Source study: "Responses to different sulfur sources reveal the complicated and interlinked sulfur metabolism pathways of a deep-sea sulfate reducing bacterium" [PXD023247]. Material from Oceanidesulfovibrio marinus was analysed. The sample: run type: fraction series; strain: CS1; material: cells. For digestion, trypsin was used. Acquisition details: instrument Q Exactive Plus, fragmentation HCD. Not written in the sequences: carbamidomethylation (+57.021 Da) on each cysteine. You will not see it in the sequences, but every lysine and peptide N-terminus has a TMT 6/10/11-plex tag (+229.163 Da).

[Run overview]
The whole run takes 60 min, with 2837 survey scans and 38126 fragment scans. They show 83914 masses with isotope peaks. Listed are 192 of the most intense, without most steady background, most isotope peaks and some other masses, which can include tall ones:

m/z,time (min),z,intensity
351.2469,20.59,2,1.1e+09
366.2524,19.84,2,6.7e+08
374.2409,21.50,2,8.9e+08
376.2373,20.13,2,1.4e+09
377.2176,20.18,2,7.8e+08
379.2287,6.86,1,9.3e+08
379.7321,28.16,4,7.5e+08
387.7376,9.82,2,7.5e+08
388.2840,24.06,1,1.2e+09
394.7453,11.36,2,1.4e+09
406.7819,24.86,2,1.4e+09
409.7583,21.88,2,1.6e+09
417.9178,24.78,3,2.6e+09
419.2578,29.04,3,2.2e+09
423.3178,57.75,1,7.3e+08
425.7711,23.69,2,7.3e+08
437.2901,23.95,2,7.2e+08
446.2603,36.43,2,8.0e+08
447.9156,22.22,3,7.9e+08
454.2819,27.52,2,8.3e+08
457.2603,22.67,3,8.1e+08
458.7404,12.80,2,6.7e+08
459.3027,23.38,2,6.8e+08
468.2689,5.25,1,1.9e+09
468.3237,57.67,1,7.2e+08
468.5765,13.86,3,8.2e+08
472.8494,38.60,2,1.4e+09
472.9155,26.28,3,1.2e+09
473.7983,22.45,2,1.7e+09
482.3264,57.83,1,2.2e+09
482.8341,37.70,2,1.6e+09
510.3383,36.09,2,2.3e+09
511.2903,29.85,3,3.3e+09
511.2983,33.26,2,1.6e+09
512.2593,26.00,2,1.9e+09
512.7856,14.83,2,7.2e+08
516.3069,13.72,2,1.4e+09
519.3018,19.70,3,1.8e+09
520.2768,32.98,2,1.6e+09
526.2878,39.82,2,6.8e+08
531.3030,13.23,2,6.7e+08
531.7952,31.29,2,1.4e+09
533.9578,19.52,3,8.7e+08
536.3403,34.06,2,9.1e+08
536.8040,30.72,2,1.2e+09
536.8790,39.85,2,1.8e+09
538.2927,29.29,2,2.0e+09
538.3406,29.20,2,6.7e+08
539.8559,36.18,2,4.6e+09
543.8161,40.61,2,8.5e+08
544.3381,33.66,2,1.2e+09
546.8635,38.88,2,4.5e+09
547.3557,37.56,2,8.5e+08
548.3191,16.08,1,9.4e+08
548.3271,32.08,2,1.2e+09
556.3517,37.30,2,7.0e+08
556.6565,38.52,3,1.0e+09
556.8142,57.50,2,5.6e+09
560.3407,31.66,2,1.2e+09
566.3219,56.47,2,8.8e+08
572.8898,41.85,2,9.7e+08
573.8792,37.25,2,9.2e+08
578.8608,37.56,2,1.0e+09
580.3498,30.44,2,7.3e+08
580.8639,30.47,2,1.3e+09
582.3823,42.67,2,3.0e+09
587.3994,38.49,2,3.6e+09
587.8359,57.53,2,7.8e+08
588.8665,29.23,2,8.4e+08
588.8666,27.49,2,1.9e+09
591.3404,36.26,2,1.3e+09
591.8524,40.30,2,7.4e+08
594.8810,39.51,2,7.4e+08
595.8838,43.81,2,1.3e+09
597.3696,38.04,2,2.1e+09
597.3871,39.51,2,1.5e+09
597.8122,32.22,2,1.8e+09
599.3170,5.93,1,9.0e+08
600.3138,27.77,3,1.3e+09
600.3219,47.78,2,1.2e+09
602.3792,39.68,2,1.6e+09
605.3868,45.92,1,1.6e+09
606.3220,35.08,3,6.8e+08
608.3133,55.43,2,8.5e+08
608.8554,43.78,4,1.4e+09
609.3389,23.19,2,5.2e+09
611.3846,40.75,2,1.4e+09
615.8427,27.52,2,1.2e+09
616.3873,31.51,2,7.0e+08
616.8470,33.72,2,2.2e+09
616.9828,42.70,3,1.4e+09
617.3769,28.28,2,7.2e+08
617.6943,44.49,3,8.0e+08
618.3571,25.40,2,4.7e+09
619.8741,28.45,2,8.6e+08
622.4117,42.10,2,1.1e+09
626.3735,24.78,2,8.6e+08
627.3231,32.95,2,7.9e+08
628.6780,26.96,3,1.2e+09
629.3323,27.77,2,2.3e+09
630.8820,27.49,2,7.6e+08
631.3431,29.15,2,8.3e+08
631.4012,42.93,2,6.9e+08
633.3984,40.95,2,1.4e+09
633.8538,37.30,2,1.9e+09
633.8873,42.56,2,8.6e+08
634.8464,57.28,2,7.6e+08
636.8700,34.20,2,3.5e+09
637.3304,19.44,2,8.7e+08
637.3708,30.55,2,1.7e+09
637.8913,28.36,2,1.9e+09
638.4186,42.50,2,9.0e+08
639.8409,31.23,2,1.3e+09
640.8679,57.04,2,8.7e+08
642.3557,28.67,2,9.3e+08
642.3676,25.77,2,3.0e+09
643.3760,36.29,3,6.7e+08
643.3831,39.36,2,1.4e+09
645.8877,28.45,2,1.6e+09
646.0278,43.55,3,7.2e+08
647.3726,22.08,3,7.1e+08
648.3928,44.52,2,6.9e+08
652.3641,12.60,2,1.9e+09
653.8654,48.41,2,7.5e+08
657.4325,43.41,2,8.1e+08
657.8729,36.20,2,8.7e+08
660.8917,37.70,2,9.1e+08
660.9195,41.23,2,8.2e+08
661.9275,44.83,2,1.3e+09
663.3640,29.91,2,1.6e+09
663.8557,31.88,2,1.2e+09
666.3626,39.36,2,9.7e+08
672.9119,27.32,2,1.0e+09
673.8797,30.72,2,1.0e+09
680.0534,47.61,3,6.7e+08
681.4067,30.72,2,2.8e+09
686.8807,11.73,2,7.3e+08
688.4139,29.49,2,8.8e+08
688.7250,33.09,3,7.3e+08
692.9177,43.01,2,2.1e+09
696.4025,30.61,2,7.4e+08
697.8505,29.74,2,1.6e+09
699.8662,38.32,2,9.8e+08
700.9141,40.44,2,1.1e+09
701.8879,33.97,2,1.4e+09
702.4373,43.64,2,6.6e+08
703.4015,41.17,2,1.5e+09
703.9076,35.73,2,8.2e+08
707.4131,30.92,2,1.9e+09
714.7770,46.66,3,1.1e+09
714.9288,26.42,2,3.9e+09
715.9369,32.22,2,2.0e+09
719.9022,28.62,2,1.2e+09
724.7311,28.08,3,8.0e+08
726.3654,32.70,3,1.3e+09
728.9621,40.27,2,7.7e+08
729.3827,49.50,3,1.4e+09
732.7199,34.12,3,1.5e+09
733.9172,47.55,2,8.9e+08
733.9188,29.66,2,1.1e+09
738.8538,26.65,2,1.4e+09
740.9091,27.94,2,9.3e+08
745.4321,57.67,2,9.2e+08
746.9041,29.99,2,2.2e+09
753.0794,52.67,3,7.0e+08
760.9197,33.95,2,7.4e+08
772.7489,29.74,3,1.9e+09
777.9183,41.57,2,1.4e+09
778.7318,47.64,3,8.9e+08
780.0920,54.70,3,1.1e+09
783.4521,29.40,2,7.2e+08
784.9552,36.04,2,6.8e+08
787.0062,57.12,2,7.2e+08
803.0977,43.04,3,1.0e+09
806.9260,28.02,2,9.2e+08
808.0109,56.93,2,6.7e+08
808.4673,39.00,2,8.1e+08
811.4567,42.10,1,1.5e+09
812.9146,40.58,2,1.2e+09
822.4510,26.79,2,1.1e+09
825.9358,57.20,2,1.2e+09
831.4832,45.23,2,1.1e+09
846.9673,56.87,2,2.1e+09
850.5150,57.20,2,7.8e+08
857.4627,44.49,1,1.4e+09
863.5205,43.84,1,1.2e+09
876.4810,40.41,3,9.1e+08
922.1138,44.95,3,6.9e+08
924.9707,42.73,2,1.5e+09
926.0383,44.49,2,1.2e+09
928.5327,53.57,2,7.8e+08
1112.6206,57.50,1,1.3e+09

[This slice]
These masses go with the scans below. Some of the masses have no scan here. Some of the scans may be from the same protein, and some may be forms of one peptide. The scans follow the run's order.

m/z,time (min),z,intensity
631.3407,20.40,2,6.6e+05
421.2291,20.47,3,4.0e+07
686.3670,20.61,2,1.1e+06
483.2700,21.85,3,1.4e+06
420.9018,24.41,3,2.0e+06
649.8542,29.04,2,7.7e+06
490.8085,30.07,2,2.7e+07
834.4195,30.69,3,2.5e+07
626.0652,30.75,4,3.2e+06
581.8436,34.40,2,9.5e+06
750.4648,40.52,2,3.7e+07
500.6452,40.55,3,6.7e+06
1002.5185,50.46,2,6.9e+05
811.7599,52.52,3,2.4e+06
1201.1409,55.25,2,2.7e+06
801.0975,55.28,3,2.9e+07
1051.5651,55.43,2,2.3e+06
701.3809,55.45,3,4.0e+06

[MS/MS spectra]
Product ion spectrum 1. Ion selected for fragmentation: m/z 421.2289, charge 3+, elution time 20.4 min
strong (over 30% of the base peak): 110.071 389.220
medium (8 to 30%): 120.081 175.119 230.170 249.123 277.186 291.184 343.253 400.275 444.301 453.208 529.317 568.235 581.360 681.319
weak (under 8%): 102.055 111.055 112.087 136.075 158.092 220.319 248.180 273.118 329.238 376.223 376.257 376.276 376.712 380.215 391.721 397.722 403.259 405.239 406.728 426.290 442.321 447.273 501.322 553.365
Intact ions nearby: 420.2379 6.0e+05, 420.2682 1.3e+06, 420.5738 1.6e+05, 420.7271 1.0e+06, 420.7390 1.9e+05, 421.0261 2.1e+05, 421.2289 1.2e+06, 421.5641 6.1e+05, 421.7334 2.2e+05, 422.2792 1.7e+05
Proposed peptide: LTHIDYDR (0.99)
From: GNAT family N-acetyltransferase (DQK91_03070, A0A6P1ZJA2)
Peaks accounted for: [(110.071, "H immonium"), (112.087, "R-NH3 immonium"), (136.075, "Y immonium"), (158.092, "y(1)-NH3"), (175.119, "y(1)"), (230.170, "whole tag"), (273.118, "y(2)-NH3"), (291.184, "b(3)(2+)"), (343.253, "b(1)"), (405.239, "b(5)(2+)"), (426.290, "b(2)-H2O"), (444.301, "b(2)"), (453.208, "y(3)"), (553.365, "a(3)"), (568.235, "y(4)"), (581.360, "b(3)"), (681.319, "y(5)")]

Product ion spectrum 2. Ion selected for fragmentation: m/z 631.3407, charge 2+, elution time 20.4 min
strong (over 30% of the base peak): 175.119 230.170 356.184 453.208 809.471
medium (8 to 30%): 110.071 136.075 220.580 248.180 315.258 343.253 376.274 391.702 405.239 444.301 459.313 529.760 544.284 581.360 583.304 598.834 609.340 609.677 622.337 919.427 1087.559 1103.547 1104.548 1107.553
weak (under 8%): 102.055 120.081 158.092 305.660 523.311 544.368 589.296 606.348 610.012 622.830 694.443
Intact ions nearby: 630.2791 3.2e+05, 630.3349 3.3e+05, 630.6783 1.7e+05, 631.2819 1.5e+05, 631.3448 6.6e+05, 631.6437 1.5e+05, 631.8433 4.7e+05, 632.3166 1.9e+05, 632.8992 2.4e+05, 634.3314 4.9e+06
The same neutral mass as scan 1, in a different charge state and at about the same time. Recurring here: scan 1's b(1), b(2), b(3), b(5)(2+), y(1) and y(3).
Proposed peptide: LTHIDYDR (0.99)
From: GNAT family N-acetyltransferase (DQK91_03070, A0A6P1ZJA2)
Peaks accounted for: [(110.071, "H immonium"), (136.075, "Y immonium"), (158.092, "y(1)-NH3"), (175.119, "y(1)"), (230.170, "whole tag"), (315.258, "a(1)"), (343.253, "b(1)"), (405.239, "b(5)(2+)"), (444.301, "b(2)"), (453.208, "y(3)"), (544.284, "b(7)(2+)"), (581.360, "b(3)"), (622.337, "parent-H2O(2+)"), (622.830, "parent-NH3(2+)"), (694.443, "b(4)"), (809.471, "b(5)"), (919.427, "y(7)"), (1087.559, "b(7)")]

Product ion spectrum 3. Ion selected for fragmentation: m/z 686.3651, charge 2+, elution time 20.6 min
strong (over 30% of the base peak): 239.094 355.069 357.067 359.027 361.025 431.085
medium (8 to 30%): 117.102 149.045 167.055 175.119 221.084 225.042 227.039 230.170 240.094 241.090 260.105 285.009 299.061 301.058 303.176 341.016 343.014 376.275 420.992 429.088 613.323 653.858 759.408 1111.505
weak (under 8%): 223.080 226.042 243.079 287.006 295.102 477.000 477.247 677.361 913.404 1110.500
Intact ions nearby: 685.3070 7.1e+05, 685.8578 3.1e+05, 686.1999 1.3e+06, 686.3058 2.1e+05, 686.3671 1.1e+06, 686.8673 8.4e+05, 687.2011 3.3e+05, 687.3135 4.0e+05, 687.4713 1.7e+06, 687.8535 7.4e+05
Proposed peptide: TLAEDHGMLR (0.45)
From: GAF domain-containing protein (DQK91_13385, A0A6P1ZES4), if the peptide is right
Peaks accounted for: [(175.119, "y(1)"), (230.170, "whole tag"), (477.247, "b(7)(2+)"), (613.323, "y(5)"), (677.361, "parent-H2O(2+)"), (759.408, "b(5)")]

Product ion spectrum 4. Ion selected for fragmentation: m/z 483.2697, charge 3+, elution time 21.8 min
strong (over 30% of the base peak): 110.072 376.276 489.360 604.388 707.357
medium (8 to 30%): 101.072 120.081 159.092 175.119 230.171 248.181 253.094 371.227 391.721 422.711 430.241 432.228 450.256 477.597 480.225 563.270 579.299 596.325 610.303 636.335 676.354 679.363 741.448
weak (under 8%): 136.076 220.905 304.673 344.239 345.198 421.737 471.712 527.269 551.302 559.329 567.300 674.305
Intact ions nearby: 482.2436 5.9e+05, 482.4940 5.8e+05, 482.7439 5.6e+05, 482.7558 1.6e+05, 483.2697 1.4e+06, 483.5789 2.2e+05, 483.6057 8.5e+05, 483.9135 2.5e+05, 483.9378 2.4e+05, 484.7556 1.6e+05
Proposed peptide: DSFQHDLK (0.99)
From: Response regulator (DQK91_20155, A0A6P1ZEZ2)
Peaks accounted for: [(101.072, "Q immonium"), (110.072, "H immonium"), (120.081, "F immonium"), (230.171, "whole tag"), (253.094, "HD internal"), (345.198, "b(1)"), (371.227, "y(4)(2+)"), (376.276, "y(1)"), (422.711, "b(5)(2+)"), (432.228, "b(2)"), (471.712, "b(6)-NH3(2+)"), (477.597, "parent-NH3(3+)"), (480.225, "b(6)(2+)"), (489.360, "y(2)"), (551.302, "a(3)"), (579.299, "b(3)"), (604.388, "y(3)"), (679.363, "a(4)"), (707.357, "b(4)"), (741.448, "y(4)")]

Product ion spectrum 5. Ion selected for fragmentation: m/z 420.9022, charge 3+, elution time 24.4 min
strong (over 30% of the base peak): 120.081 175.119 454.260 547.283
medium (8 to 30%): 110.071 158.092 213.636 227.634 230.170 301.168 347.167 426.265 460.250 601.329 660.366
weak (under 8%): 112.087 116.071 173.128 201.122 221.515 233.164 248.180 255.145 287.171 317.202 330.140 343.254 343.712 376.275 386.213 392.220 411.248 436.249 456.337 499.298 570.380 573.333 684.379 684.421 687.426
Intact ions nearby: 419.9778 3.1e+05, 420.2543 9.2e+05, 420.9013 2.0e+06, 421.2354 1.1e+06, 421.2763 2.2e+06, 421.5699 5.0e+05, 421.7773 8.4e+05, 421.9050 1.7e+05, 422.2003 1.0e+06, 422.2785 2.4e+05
Proposed peptide: SHFISLGDR (0.99)
From: GNAT family N-acetyltransferase (DQK91_03070, A0A6P1ZJA2)
Peaks accounted for: [(110.071, "H immonium"), (112.087, "R-NH3 immonium"), (120.081, "F immonium"), (158.092, "y(1)-NH3"), (173.128, "IS-CO internal"), (175.119, "y(1)"), (201.122, "IS internal"), (227.634, "b(2)(2+)"), (230.170, "whole tag"), (301.168, "b(3)(2+)"), (317.202, "b(1)"), (330.140, "y(3)-NH3"), (347.167, "y(3)"), (392.220, "b(5)-H2O(2+)"), (426.265, "a(2)"), (436.249, "b(2)-H2O"), (454.260, "b(2)"), (460.250, "y(4)"), (547.283, "y(5)"), (573.333, "a(3)"), (601.329, "b(3)"), (660.366, "y(6)")]

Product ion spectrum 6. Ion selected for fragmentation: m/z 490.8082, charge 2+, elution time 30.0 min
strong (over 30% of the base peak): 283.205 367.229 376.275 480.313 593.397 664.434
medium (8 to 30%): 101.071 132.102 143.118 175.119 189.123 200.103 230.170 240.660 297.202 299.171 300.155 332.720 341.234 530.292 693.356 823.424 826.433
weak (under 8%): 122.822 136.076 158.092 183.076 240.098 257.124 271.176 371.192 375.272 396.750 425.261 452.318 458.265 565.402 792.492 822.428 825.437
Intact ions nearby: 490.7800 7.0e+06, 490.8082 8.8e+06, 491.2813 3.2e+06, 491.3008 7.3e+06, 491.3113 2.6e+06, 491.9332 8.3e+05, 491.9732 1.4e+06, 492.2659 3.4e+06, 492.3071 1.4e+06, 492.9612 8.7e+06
Proposed peptide: HLIAQGL (0.99)
From: GAF domain-containing protein (DQK91_13385, A0A6P1ZES4)
Peaks accounted for: [(101.071, "Q immonium"), (132.102, "y(1)"), (189.123, "y(2)"), (200.103, "AQ internal"), (230.170, "whole tag"), (257.124, "AQG internal"), (299.171, "y(3)-H2O"), (300.155, "y(3)-NH3"), (332.720, "b(4)(2+)"), (367.229, "b(1)"), (371.192, "y(4)-NH3"), (396.750, "b(5)(2+)"), (425.261, "b(6)(2+)"), (452.318, "a(2)"), (480.313, "b(2)"), (565.402, "a(3)"), (593.397, "b(3)"), (664.434, "b(4)"), (792.492, "b(5)")]

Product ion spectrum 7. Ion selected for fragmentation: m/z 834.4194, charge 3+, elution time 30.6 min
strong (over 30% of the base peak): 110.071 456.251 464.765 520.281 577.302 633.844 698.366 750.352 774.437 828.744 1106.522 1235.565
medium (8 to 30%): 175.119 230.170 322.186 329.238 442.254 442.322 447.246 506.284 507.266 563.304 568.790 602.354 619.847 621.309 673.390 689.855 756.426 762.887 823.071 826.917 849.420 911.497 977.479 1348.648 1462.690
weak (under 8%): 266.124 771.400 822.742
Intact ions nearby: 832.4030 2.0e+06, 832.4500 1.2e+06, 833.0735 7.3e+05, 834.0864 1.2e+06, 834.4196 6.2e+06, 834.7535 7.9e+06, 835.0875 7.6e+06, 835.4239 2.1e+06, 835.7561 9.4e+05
Proposed peptide: VICATHQNLEEQVENGQFR (0.99)
From: GAF domain-containing protein (DQK91_13385, A0A6P1ZES4)
Peaks accounted for: [(110.071, "H immonium"), (175.119, "y(1)"), (230.170, "whole tag"), (266.124, "HQ internal"), (322.186, "y(2)"), (329.238, "b(1)"), (442.322, "b(2)"), (447.246, "b(6)-H2O(2+)"), (456.251, "b(6)(2+)"), (507.266, "y(4)"), (520.281, "b(7)(2+)"), (568.790, "b(8)-NH3(2+)"), (577.302, "b(8)(2+)"), (602.354, "b(3)"), (621.309, "y(5)"), (633.844, "b(9)(2+)"), (673.390, "b(4)"), (689.855, "b(10)-NH3(2+)"), (698.366, "b(10)(2+)"), (750.352, "y(6)"), (756.426, "b(5)-H2O"), (762.887, "b(11)(2+)"), (774.437, "b(5)"), (826.917, "b(12)(2+)"), (828.744, "parent-NH3(3+)"), (849.420, "y(7)"), (911.497, "b(6)"), (977.479, "y(8)"), (1106.522, "y(9)"), (1235.565, "y(10)"), (1348.648, "y(11)"), (1462.690, "y(12)")]

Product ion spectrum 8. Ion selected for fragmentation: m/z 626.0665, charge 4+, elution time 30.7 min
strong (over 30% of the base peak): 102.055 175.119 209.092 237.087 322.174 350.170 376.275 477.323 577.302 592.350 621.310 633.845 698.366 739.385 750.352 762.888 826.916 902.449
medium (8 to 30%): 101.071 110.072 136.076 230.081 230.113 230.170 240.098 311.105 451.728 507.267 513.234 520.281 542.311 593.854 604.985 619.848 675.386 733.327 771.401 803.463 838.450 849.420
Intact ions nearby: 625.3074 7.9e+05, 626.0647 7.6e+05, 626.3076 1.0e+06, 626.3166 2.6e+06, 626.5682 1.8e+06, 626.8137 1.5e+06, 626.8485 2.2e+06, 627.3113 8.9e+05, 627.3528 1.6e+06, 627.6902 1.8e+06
Same neutral mass as scan 7, at another charge and at about the same time. Recurring here: scan 7's b(10)(2+), b(11)(2+), b(12)(2+), y(1), y(4), y(5), y(6) and y(7).
Proposed peptide: VICATHQNLEEQVENGQFR (0.99)
From: GAF domain-containing protein (DQK91_13385, A0A6P1ZES4)
Peaks accounted for: [(101.071, "Q immonium"), (102.055, "E immonium"), (110.072, "H immonium"), (175.119, "y(1)"), (230.170, "whole tag"), (507.267, "y(4)"), (520.281, "b(7)(2+)"), (577.302, "b(8)(2+)"), (621.310, "y(5)"), (633.845, "b(9)(2+)"), (698.366, "b(10)(2+)"), (733.327, "y(6)-NH3"), (750.352, "y(6)"), (762.888, "b(11)(2+)"), (826.916, "b(12)(2+)"), (849.420, "y(7)")]

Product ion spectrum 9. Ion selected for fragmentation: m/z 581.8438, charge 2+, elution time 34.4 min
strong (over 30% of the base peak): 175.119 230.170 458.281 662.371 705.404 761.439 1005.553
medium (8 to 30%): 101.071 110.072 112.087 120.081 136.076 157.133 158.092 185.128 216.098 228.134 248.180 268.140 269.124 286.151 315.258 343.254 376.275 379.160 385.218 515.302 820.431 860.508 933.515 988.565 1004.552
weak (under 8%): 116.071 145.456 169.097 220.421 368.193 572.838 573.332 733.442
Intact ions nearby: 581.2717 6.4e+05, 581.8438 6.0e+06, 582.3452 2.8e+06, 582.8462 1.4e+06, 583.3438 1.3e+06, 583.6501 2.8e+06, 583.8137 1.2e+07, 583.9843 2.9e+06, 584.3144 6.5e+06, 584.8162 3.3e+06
Proposed peptide: IN(deam)GFVVQR (0.99)
From: GNAT family N-acetyltransferase (DQK91_03070, A0A6P1ZJA2)
Peaks accounted for: [(101.071, "Q immonium"), (112.087, "R-NH3 immonium"), (120.081, "F immonium"), (158.092, "y(1)-NH3"), (175.119, "y(1)"), (228.134, "VQ internal"), (230.170, "whole tag"), (286.151, "y(2)-NH3"), (315.258, "a(1)"), (343.254, "b(1)"), (385.218, "y(3)-NH3"), (458.281, "b(2)"), (515.302, "b(3)"), (572.838, "parent-H2O(2+)"), (573.332, "parent-NH3(2+)"), (662.371, "b(4)"), (705.404, "y(6)"), (733.442, "a(5)"), (761.439, "b(5)"), (820.431, "y(7)"), (860.508, "b(6)"), (988.565, "b(7)")]

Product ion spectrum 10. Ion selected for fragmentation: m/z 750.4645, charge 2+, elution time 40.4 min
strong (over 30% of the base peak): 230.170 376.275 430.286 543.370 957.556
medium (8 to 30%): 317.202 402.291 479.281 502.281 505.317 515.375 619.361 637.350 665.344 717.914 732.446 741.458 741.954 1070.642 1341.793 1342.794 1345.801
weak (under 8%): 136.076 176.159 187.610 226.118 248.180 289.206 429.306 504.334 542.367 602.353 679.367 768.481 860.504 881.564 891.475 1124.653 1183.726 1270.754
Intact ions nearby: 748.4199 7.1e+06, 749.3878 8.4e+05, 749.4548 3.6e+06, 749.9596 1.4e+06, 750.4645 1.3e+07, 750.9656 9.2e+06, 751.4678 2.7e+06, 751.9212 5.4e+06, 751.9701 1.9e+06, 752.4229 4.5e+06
Proposed peptide: SILPQLNEK (0.99)
From: RNA polymerase sigma factor (DQK91_07275, A0A6P1ZM13)
Peaks accounted for: [(226.118, "PQ internal"), (230.170, "whole tag"), (289.206, "a(1)"), (317.202, "b(1)"), (376.275, "y(1)"), (402.291, "a(2)"), (430.286, "b(2)"), (479.281, "y(6)(2+)"), (505.317, "y(2)"), (515.375, "a(3)"), (543.370, "b(3)"), (619.361, "y(3)"), (732.446, "y(4)"), (741.458, "parent-H2O(2+)"), (741.954, "parent-NH3(2+)"), (768.481, "b(5)"), (860.504, "y(5)"), (881.564, "b(6)"), (957.556, "y(6)"), (1070.642, "y(7)"), (1124.653, "b(8)"), (1183.726, "y(8)")]

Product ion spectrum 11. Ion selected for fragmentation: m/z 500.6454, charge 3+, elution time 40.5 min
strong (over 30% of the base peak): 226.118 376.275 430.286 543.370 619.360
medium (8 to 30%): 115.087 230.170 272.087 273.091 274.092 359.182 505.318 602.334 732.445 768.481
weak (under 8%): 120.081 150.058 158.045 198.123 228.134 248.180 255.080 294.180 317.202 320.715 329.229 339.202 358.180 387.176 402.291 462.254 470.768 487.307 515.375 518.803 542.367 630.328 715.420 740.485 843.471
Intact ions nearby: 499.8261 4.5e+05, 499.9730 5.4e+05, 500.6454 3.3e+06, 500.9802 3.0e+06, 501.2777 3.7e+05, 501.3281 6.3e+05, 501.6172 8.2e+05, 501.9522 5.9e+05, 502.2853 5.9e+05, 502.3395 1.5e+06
Same neutral mass as scan 10, at another charge and at about the same time. Shared peaks include that scan's b(1), b(2), b(3), b(5), y(1), y(2), y(3) and y(4).
Proposed peptide: SILPQLNEK (0.99)
From: RNA polymerase sigma factor (DQK91_07275, A0A6P1ZM13)
Peaks accounted for: [(198.123, "PQ-CO internal"), (226.118, "PQ internal"), (228.134, "LN internal"), (230.170, "whole tag"), (317.202, "b(1)"), (339.202, "LPQ internal"), (376.275, "y(1)"), (402.291, "a(2)"), (430.286, "b(2)"), (470.768, "y(6)-NH3(2+)"), (487.307, "y(2)-H2O"), (505.318, "y(2)"), (515.375, "a(3)"), (543.370, "b(3)"), (602.334, "y(3)-NH3"), (619.360, "y(3)"), (715.420, "y(4)-NH3"), (732.445, "y(4)"), (740.485, "a(5)"), (768.481, "b(5)"), (843.471, "y(5)-NH3")]

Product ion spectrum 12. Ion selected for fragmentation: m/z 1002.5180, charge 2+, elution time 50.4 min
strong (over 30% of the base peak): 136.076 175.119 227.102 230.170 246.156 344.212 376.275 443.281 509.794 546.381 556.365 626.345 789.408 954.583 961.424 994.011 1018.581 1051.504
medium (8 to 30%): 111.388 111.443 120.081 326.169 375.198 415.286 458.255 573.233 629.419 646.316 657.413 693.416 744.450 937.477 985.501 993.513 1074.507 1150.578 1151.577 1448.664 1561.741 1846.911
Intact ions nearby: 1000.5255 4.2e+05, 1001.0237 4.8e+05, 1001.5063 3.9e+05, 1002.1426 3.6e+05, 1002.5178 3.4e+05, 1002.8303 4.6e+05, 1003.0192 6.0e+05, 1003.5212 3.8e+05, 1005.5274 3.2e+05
Proposed peptide: NVLTSWLGEEAAEEAR (0.99)
From: GNAT family N-acetyltransferase (DQK91_03070, A0A6P1ZJA2)
Peaks accounted for: [(175.119, "y(1)"), (230.170, "whole tag"), (246.156, "y(2)"), (344.212, "b(1)"), (375.198, "y(3)"), (415.286, "a(2)"), (443.281, "b(2)"), (556.365, "b(3)"), (629.419, "a(4)"), (646.316, "y(6)"), (657.413, "b(4)"), (744.450, "b(5)"), (961.424, "y(9)"), (993.513, "parent-H2O(2+)"), (994.011, "parent-H2O(2+) isotope"), (1074.507, "y(10)"), (1448.664, "y(13)"), (1561.741, "y(14)")]

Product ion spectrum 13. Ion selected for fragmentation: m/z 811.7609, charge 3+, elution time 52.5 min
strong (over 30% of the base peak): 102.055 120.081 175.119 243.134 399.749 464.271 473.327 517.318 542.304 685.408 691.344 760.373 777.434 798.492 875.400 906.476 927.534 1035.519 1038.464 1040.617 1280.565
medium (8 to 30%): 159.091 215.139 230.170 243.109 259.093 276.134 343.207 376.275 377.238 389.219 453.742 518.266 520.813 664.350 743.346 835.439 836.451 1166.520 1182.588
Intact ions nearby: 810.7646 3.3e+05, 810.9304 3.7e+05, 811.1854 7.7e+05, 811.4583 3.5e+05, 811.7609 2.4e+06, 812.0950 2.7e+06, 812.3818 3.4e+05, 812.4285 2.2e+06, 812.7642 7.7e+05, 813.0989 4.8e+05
Proposed peptide: VSTPAIELLNQYDW(diox)PGNVR (0.90)
From: GAF domain-containing protein (DQK91_13385, A0A6P1ZES4)
Peaks accounted for: [(102.055, "E immonium"), (159.091, "W immonium"), (175.119, "y(1)"), (215.139, "IE-CO internal"), (230.170, "whole tag"), (243.109, "NQ internal"), (243.134, "IE internal"), (517.318, "b(3)"), (542.304, "y(5)"), (685.408, "b(5)"), (743.346, "y(6)-NH3"), (760.373, "y(6)"), (798.492, "b(6)"), (875.400, "y(7)"), (927.534, "b(7)"), (1038.464, "y(8)"), (1040.617, "b(8)"), (1166.520, "y(9)"), (1280.565, "y(10)")]

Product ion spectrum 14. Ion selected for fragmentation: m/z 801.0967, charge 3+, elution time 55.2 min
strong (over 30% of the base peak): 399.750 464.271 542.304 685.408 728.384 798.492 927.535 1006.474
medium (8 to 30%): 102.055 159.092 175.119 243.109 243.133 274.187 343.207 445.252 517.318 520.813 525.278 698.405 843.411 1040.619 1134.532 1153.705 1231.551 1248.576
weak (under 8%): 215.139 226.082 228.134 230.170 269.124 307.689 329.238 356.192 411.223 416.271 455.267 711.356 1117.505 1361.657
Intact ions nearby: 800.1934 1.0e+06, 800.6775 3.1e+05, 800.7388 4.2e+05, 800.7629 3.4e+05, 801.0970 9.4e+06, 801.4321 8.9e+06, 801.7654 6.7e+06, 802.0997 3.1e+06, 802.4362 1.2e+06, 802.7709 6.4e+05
Relative to scan 13, this peptide measures about 31.99 Da lighter. Shared peaks include that scan's b(3), b(5), b(6), b(7), b(8), y(1) and y(5). Moved by the same mass: scan 13's y(6) to 728.384, y(7) to 843.411, y(8) to 1006.474, y(9) to 1134.532, y(10) to 1248.576.
Proposed peptide: VSTPAIELLNQYDWPGNVR (0.99)
From: GAF domain-containing protein (DQK91_13385, A0A6P1ZES4)
Peaks accounted for: [(102.055, "E immonium"), (159.092, "W immonium"), (175.119, "y(1)"), (215.139, "IE-CO internal"), (228.134, "LN internal"), (230.170, "whole tag"), (243.109, "NQ internal"), (243.133, "IE internal"), (269.124, "PGN internal"), (274.187, "y(2)"), (329.238, "b(1)"), (356.192, "LNQ internal"), (411.223, "PAIE internal"), (416.271, "b(2)"), (445.252, "y(4)"), (517.318, "b(3)"), (525.278, "y(5)-NH3"), (542.304, "y(5)"), (685.408, "b(5)"), (711.356, "y(6)-NH3"), (728.384, "y(6)"), (798.492, "b(6)"), (843.411, "y(7)"), (927.535, "b(7)"), (1006.474, "y(8)"), (1040.619, "b(8)"), (1117.505, "y(9)-NH3"), (1134.532, "y(9)"), (1153.705, "b(9)"), (1231.551, "y(10)-NH3"), (1248.576, "y(10)"), (1361.657, "y(11)")]

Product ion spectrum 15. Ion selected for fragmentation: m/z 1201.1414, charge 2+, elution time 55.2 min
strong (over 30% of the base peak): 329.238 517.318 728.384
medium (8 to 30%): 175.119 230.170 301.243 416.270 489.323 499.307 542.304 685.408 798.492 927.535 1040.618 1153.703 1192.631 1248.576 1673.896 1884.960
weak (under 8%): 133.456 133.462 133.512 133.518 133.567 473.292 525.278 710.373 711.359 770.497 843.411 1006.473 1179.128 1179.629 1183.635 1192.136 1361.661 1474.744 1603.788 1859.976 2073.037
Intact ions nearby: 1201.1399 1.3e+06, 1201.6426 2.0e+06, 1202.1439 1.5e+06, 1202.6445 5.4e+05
Same neutral mass as scan 14, at another charge and at about the same time. Shared peaks include that scan's b(9), y(1), y(5), y(6), y(7), y(8), y(10) and y(11).
Proposed peptide: VSTPAIELLNQYDWPGNVR (0.99)
From: GAF domain-containing protein (DQK91_13385, A0A6P1ZES4)
Peaks accounted for: [(175.119, "y(1)"), (230.170, "whole tag"), (301.243, "a(1)"), (329.238, "b(1)"), (416.270, "b(2)"), (489.323, "a(3)"), (499.307, "b(3)-H2O"), (517.318, "b(3)"), (525.278, "y(5)-NH3"), (542.304, "y(5)"), (685.408, "b(5)"), (711.359, "y(6)-NH3"), (728.384, "y(6)"), (770.497, "a(6)"), (798.492, "b(6)"), (843.411, "y(7)"), (927.535, "b(7)"), (1006.473, "y(8)"), (1040.618, "b(8)"), (1153.703, "b(9)"), (1192.136, "parent-H2O(2+)"), (1192.631, "parent-NH3(2+)"), (1248.576, "y(10)"), (1361.661, "y(11)"), (1474.744, "y(12)"), (1603.788, "y(13)"), (1673.896, "b(13)"), (1859.976, "b(14)"), (1884.960, "y(16)"), (2073.037, "y(18)")]

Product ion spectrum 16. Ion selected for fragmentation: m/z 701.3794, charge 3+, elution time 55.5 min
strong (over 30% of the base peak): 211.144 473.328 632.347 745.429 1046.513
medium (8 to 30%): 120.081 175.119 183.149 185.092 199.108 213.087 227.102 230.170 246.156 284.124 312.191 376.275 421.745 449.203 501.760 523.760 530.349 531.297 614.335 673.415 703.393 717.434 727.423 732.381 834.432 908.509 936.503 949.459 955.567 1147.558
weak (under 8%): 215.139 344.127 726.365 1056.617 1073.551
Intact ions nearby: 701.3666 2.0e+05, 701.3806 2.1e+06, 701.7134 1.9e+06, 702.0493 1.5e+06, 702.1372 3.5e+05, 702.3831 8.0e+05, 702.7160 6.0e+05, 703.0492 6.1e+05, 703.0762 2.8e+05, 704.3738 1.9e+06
Proposed peptide: SVDTLPLTPDMACILAR (0.90); else SVDTLPLTPDMCAILAR (0.05)
Two adjacent residues could be the other way round.
From: GNAT family N-acetyltransferase (DQK91_03070, A0A6P1ZJA2)
Peaks accounted for (top candidate): [(175.119, "y(1)"), (183.149, "LP-CO internal"), (185.092, "PD-CO internal"), (199.108, "TP internal"), (211.144, "LP internal"), (213.087, "PD internal"), (215.139, "TL internal"), (230.170, "whole tag"), (246.156, "y(2)"), (312.191, "TLP internal"), (344.127, "PDM internal"), (523.760, "y(9)(2+)"), (531.297, "b(3)"), (614.335, "b(4)-H2O"), (632.347, "b(4)"), (703.393, "y(6)"), (717.434, "a(5)"), (727.423, "b(5)-H2O"), (745.429, "b(5)"), (834.432, "y(7)"), (949.459, "y(8)"), (955.567, "b(7)"), (1046.513, "y(9)"), (1056.617, "b(8)"), (1147.558, "y(10)")]

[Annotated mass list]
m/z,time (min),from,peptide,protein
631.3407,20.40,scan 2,LTHIDYDR,GNAT family N-acetyltransferase (A0A6P1ZJA2)
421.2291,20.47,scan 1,LTHIDYDR,GNAT family N-acetyltransferase (A0A6P1ZJA2)
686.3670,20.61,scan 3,TLAEDHGMLR (only a guess),"GAF domain-containing protein (A0A6P1ZES4), if the peptide is right"
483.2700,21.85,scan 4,DSFQHDLK,Response regulator (A0A6P1ZEZ2)
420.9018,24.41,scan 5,SHFISLGDR,GNAT family N-acetyltransferase (A0A6P1ZJA2)
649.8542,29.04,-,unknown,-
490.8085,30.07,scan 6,HLIAQGL,GAF domain-containing protein (A0A6P1ZES4)
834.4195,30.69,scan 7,VICATHQNLEEQVENGQFR,GAF domain-containing protein (A0A6P1ZES4)
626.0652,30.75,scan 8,VICATHQNLEEQVENGQFR,GAF domain-containing protein (A0A6P1ZES4)
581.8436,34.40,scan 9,IN(deam)GFVVQR,GNAT family N-acetyltransferase (A0A6P1ZJA2)
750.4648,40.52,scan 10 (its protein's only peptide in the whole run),SILPQLNEK,RNA polymerase sigma factor (A0A6P1ZM13) (rests on one peptide)
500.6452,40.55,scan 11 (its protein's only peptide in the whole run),SILPQLNEK,RNA polymerase sigma factor (A0A6P1ZM13) (rests on one peptide)
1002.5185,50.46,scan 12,NVLTSWLGEEAAEEAR,GNAT family N-acetyltransferase (A0A6P1ZJA2)
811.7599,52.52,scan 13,VSTPAIELLNQYDW(diox)PGNVR,GAF domain-containing protein (A0A6P1ZES4)
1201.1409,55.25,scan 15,VSTPAIELLNQYDWPGNVR,GAF domain-containing protein (A0A6P1ZES4)
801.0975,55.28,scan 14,VSTPAIELLNQYDWPGNVR,GAF domain-containing protein (A0A6P1ZES4)
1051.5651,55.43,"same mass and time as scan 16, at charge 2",SVDTLPLTPDMACILAR,GNAT family N-acetyltransferase (A0A6P1ZJA2)
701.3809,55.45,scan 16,SVDTLPLTPDMACILAR,GNAT family N-acetyltransferase (A0A6P1ZJA2)

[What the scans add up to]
- Scans 1, 2, 5, 9, 12 and 16: 5 peptides of GNAT family N-acetyltransferase (DQK91_03070, A0A6P1ZJA2). These scans cover residues 62-78, 184-192, 409-424, 581-588 and 784-791 of its 905 residues.
- Scans 6, 7, 8, 13, 14 and 15: 3 peptides of GAF domain-containing protein (DQK91_13385, A0A6P1ZES4). These scans cover residues 188-194, 344-362 and 408-426 of its 526 residues. Scan 3 may belong here too.